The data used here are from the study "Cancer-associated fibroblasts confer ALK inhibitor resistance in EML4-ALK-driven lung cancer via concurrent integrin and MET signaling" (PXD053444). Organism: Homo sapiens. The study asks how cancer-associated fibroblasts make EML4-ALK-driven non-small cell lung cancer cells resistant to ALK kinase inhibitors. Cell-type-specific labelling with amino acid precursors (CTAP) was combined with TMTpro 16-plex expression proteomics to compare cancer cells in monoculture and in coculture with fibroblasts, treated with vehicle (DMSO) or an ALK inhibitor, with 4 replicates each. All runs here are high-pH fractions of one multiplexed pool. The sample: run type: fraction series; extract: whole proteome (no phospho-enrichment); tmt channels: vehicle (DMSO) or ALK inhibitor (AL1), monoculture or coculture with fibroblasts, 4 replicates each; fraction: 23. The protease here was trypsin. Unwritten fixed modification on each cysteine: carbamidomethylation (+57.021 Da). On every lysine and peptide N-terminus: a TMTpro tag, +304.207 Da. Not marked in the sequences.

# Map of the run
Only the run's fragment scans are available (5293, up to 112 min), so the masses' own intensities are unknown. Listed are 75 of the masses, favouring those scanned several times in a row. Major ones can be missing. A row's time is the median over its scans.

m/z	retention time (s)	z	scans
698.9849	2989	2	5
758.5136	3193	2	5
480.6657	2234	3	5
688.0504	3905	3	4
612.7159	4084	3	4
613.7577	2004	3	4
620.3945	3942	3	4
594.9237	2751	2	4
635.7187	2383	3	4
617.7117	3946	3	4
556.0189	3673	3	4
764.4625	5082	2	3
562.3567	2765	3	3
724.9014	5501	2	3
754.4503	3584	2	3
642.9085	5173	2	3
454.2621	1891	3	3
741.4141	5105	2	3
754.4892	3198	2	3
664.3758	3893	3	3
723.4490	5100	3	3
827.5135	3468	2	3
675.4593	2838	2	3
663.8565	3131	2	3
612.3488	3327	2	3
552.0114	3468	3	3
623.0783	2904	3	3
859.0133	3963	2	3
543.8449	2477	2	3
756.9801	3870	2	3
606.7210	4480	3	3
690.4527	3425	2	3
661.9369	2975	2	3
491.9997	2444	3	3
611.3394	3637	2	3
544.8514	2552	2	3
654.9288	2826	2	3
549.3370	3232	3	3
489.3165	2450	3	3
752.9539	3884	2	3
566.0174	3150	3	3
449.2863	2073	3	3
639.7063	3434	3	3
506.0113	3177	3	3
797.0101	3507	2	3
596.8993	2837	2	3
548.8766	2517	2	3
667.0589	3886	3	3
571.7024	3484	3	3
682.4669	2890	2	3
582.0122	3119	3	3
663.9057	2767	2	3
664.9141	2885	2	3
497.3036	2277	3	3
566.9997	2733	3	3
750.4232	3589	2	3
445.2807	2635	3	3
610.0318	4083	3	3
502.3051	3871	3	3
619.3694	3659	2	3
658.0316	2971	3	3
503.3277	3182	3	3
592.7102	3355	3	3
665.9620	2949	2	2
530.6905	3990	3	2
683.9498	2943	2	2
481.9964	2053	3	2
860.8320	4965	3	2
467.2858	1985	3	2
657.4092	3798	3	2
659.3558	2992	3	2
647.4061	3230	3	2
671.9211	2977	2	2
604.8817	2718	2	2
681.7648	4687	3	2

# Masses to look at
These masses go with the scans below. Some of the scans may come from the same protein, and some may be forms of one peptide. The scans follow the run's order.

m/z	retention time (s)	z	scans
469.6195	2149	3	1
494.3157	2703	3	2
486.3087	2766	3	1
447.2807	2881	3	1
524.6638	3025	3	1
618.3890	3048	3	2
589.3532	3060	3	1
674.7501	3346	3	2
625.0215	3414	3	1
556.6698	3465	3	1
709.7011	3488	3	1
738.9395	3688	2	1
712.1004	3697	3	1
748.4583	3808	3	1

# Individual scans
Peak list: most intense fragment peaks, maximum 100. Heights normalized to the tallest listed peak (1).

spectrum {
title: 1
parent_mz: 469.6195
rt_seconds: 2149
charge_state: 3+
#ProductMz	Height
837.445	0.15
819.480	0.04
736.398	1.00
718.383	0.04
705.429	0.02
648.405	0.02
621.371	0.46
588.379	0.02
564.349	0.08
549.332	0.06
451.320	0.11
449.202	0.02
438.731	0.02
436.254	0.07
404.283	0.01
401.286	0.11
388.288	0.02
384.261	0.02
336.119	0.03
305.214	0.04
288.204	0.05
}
Call: MIVGNHK (90%)
From: Glycerol-3-phosphate acyltransferase 4 (GPAT4, Q86UL3)
Matched peaks: cleaved tag at 305.214, b1 at 436.254, y1 at 451.320, y2 at 588.379, b3 at 648.405, b4 at 705.429

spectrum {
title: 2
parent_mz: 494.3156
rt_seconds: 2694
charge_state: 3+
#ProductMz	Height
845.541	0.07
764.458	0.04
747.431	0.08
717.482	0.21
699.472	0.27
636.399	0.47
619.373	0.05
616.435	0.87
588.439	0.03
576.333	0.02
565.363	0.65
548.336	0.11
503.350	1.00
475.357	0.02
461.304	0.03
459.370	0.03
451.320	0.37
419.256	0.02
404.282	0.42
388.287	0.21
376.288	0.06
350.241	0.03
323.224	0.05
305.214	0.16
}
Call: VVLTQANK (99%)
From: Protein transport protein Sec31A (SEC31A, O94979)
Matched peaks: cleaved tag at 305.214, a1 at 376.288, b1 at 404.282, y1 at 451.320, a2 at 475.357, b2 at 503.350, y2-NH3 at 548.336, y2 at 565.363, a3 at 588.439, b3 at 616.435, y3-NH3 at 619.373, y3 at 636.399, b4-H2O at 699.472, b4 at 717.482, y4-NH3 at 747.431, y4 at 764.458, b5 at 845.541

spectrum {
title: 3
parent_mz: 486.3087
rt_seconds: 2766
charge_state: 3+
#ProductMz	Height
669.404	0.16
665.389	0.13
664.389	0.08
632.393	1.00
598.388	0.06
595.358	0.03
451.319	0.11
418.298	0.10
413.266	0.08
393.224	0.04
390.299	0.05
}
Call: IVDARFK (95%)
From: Iron-sulfur cluster assembly enzyme ISCU (ISCU, Q9H1K1)
Matched peaks: a1 at 390.299, y4++ at 413.266, b1 at 418.298, y1 at 451.319, y2 at 598.388, b3 at 632.393

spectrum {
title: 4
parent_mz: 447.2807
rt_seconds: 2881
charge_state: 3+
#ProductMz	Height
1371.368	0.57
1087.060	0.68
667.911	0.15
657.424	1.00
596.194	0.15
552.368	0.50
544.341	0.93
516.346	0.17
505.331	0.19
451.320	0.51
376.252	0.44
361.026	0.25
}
Call: APALMTK (99%)
From: Dehydrogenase/reductase SDR family member 4-like 2 (DHRS4L2, Q6PKH6) (or a close relative)
Matched peaks: b1 at 376.252, y1 at 451.320, a3 at 516.346, b3 at 544.341, y2 at 552.368, b4 at 657.424

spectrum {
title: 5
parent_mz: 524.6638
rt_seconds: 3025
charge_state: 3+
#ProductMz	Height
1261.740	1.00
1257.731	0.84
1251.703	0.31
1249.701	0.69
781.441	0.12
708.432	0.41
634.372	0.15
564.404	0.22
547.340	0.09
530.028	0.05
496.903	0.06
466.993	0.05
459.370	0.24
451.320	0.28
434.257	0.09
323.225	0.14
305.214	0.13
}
Call: ELSFARIK (99%)
From: Pleckstrin homology-like domain family A member 3 (PHLDA3, Q9Y5J5)
Matched peaks: cleaved tag at 305.214, b1 at 434.257, y1 at 451.320, b2 at 547.340, y2 at 564.404, b3 at 634.372, b4 at 781.441

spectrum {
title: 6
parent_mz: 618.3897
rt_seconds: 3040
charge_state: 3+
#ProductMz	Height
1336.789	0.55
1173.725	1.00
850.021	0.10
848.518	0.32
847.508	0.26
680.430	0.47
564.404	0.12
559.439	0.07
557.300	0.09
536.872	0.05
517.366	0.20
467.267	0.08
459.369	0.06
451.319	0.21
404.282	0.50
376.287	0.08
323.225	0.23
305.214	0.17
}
Call: VIYPAVEGRIK (99%)
From: 5'-nucleotidase (NT5E, P21589)
Matched peaks: cleaved tag at 305.214, a1 at 376.287, b1 at 404.282, y1 at 451.319, b2 at 517.366, y2 at 564.404, b3 at 680.430, b5 at 848.518, y8 at 1173.725, y9 at 1336.789

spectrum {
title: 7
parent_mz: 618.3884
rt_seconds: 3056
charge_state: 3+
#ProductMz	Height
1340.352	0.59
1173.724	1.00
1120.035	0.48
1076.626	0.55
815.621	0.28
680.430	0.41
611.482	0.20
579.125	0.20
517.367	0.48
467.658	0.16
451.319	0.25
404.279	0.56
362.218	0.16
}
The same precursor as scan 6 and at about the same time. Shared peaks include scan 6's b1, b2, b3, y1 and y8.
Call: VIYPAVEGRIK (99%)
From: 5'-nucleotidase (NT5E, P21589)
Matched peaks: b1 at 404.279, y1 at 451.319, b2 at 517.367, b3 at 680.430, b7 at 1076.626, y8 at 1173.724

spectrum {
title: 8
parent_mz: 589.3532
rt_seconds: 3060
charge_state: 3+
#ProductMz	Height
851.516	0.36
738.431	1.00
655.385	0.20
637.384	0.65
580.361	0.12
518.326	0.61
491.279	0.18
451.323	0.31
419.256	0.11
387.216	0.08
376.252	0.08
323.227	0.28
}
Call: NVHLFITGEK (99%)
From: U3 small nucleolar RNA-associated protein 25 homolog (UTP25, Q68CQ4)
Matched peaks: b1 at 419.256, y1 at 451.323, y6-NH3++ at 491.279, b2 at 518.326, y2 at 580.361, y3 at 637.384, b3 at 655.385, y4 at 738.431, y5 at 851.516

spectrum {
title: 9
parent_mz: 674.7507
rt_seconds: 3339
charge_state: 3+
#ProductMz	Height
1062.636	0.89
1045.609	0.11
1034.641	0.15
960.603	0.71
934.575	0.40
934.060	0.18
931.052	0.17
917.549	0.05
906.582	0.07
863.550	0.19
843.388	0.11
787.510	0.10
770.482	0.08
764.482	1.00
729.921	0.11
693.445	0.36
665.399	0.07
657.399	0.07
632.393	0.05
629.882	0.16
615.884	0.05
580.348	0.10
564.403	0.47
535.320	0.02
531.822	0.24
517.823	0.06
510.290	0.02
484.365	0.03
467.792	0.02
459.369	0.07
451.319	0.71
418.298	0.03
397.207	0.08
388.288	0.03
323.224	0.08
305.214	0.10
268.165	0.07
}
Call: RNVIFQPVAELK (99%)
From: ATP-dependent 6-phosphofructokinase, platelet type (PFKP, Q01813)
Matched peaks: int. PVA at 268.165, cleaved tag at 305.214, int. PVAE at 397.207, y1 at 451.319, b5++ at 467.792, int. PVAEL at 510.290, b6++ at 531.822, y2 at 564.403, b7++ at 580.348, b8++ at 629.882, b3-NH3 at 657.399, b9++ at 665.399, y3 at 693.445, b10++ at 729.921, y4 at 764.482, b4-NH3 at 770.482, b4 at 787.510, y5 at 863.550, a5 at 906.582, b5-NH3 at 917.549, b5 at 934.575, y6 at 960.603, a6 at 1034.641, b6-NH3 at 1045.609, b6 at 1062.636

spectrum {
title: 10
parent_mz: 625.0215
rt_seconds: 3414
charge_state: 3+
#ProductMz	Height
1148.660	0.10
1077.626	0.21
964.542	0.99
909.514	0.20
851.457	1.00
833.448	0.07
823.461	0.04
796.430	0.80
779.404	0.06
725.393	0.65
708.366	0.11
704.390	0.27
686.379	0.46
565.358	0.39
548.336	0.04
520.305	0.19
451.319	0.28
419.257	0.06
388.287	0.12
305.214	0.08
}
Call: NTPSFLIACNK (99%)
From: Signal recognition particle receptor subunit beta (SRPRB, Q9Y5M8)
Matched peaks: cleaved tag at 305.214, b1 at 419.257, y1 at 451.319, b2 at 520.305, y2-NH3 at 548.336, y2 at 565.358, b4-H2O at 686.379, b4 at 704.390, y3-NH3 at 708.366, y3 at 725.393, y4-NH3 at 779.404, y4 at 796.430, a5 at 823.461, b5-H2O at 833.448, b5 at 851.457, y5 at 909.514, b6 at 964.542, b7 at 1077.626, b8 at 1148.660

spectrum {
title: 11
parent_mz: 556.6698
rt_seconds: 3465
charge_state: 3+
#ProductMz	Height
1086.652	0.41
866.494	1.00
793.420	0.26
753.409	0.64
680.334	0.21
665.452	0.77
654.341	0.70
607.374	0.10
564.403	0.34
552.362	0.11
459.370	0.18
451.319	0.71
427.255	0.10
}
Call: FSDVLHTIK (99%)
From: 1-phosphatidylinositol 4,5-bisphosphate phosphodiesterase gamma-1 (PLCG1, P19174)
Matched peaks: y1 at 451.319, y2 at 564.403, b3 at 654.341, y3 at 665.452, b4 at 753.409, b5 at 866.494

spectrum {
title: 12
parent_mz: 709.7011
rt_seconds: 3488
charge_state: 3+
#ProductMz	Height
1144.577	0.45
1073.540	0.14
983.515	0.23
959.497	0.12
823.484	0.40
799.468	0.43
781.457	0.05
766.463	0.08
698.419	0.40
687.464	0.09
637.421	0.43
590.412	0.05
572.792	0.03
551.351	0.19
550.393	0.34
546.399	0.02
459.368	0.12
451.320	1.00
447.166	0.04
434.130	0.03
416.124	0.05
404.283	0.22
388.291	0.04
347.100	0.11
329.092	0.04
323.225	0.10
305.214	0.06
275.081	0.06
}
Call: VFFTCNACGESVK (99%)
From: Cell growth-regulating nucleolar protein (LYAR, Q9NX58)
Matched peaks: int. CN at 275.081, cleaved tag at 305.214, int. CGE-H2O at 329.092, int. CGE at 347.100, b1 at 404.283, int. TCNA at 447.166, y1 at 451.320, y2 at 550.393, b2 at 551.351, y3 at 637.421, b3 at 698.419, y4 at 766.463, b4-H2O at 781.457, b4 at 799.468, y5 at 823.484, b5 at 959.497, y6 at 983.515, b6 at 1073.540, b7 at 1144.577

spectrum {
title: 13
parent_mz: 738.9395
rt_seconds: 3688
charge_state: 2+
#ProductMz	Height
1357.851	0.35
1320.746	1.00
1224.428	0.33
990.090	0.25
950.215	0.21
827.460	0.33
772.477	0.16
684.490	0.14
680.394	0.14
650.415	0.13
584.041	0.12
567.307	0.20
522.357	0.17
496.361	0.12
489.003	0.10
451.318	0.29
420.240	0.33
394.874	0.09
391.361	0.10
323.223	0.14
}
Call: DFLFQAK (99%)
From: Cytokine receptor-like factor 1 (CRLF1, O75462)
Matched peaks: b1 at 420.240, y1 at 451.318, y2 at 522.357, b2 at 567.307, y3 at 650.415, b3 at 680.394, b4 at 827.460

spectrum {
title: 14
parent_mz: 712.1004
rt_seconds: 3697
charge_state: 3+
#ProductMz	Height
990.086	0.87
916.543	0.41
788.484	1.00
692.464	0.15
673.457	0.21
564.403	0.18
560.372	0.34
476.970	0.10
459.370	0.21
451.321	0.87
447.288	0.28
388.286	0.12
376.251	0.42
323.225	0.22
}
Call: AALLDQIREGAQLK (99%)
From: Actin nucleation-promoting factor WASL (WASL, O00401)
Matched peaks: b1 at 376.251, b2 at 447.288, y1 at 451.321, b3 at 560.372, y2 at 564.403, b4 at 673.457, y3 at 692.464, b5 at 788.484, b6 at 916.543

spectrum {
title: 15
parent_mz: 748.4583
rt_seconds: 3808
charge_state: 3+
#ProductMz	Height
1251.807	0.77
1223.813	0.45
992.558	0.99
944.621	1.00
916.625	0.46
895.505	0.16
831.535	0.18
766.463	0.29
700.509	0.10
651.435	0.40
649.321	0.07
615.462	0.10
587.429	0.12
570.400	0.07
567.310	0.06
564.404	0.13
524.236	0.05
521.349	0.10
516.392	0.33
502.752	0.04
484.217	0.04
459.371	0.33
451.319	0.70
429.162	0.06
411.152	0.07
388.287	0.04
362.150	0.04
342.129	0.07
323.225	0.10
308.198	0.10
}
Call: RSILGLPPLPEDSIK (99%)
From: Striatin-interacting protein 1 (STRIP1, Q5VSL9)
Matched peaks: int. LPP at 308.198, int. PED at 342.129, int. PEDS at 429.162, y1 at 451.319, y2 at 564.404, int. PPLPED at 649.321, y3 at 651.435, y4 at 766.463, b5 at 831.535, y5 at 895.505, a6 at 916.625, b6 at 944.621, y6 at 992.558, a9 at 1223.813, b9 at 1251.807

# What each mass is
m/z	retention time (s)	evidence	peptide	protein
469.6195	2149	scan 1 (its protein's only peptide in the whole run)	MIVGNHK	GPAT4 (rests on one peptide)
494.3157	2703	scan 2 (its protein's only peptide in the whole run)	VVLTQANK	SEC31A (rests on one peptide)
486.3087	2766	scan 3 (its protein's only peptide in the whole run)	IVDARFK	ISCU (rests on one peptide)
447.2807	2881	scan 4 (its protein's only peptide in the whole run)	APALMTK	DHRS4L2 (or a close relative) (rests on one peptide)
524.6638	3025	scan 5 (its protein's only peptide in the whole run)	ELSFARIK	PHLDA3 (rests on one peptide)
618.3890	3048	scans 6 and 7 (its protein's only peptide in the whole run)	VIYPAVEGRIK	NT5E (rests on one peptide)
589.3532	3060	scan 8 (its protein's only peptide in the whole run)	NVHLFITGEK	UTP25 (rests on one peptide)
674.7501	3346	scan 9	RNVIFQPVAELK	PFKP
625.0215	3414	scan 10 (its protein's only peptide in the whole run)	NTPSFLIACNK	SRPRB (rests on one peptide)
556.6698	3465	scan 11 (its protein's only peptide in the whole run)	FSDVLHTIK	PLCG1 (rests on one peptide)
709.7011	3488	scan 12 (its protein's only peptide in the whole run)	VFFTCNACGESVK	LYAR (rests on one peptide)
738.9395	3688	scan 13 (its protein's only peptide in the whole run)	DFLFQAK	CRLF1 (rests on one peptide)
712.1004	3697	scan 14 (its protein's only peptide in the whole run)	AALLDQIREGAQLK	WASL (rests on one peptide)
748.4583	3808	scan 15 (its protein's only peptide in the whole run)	RSILGLPPLPEDSIK	STRIP1 (rests on one peptide)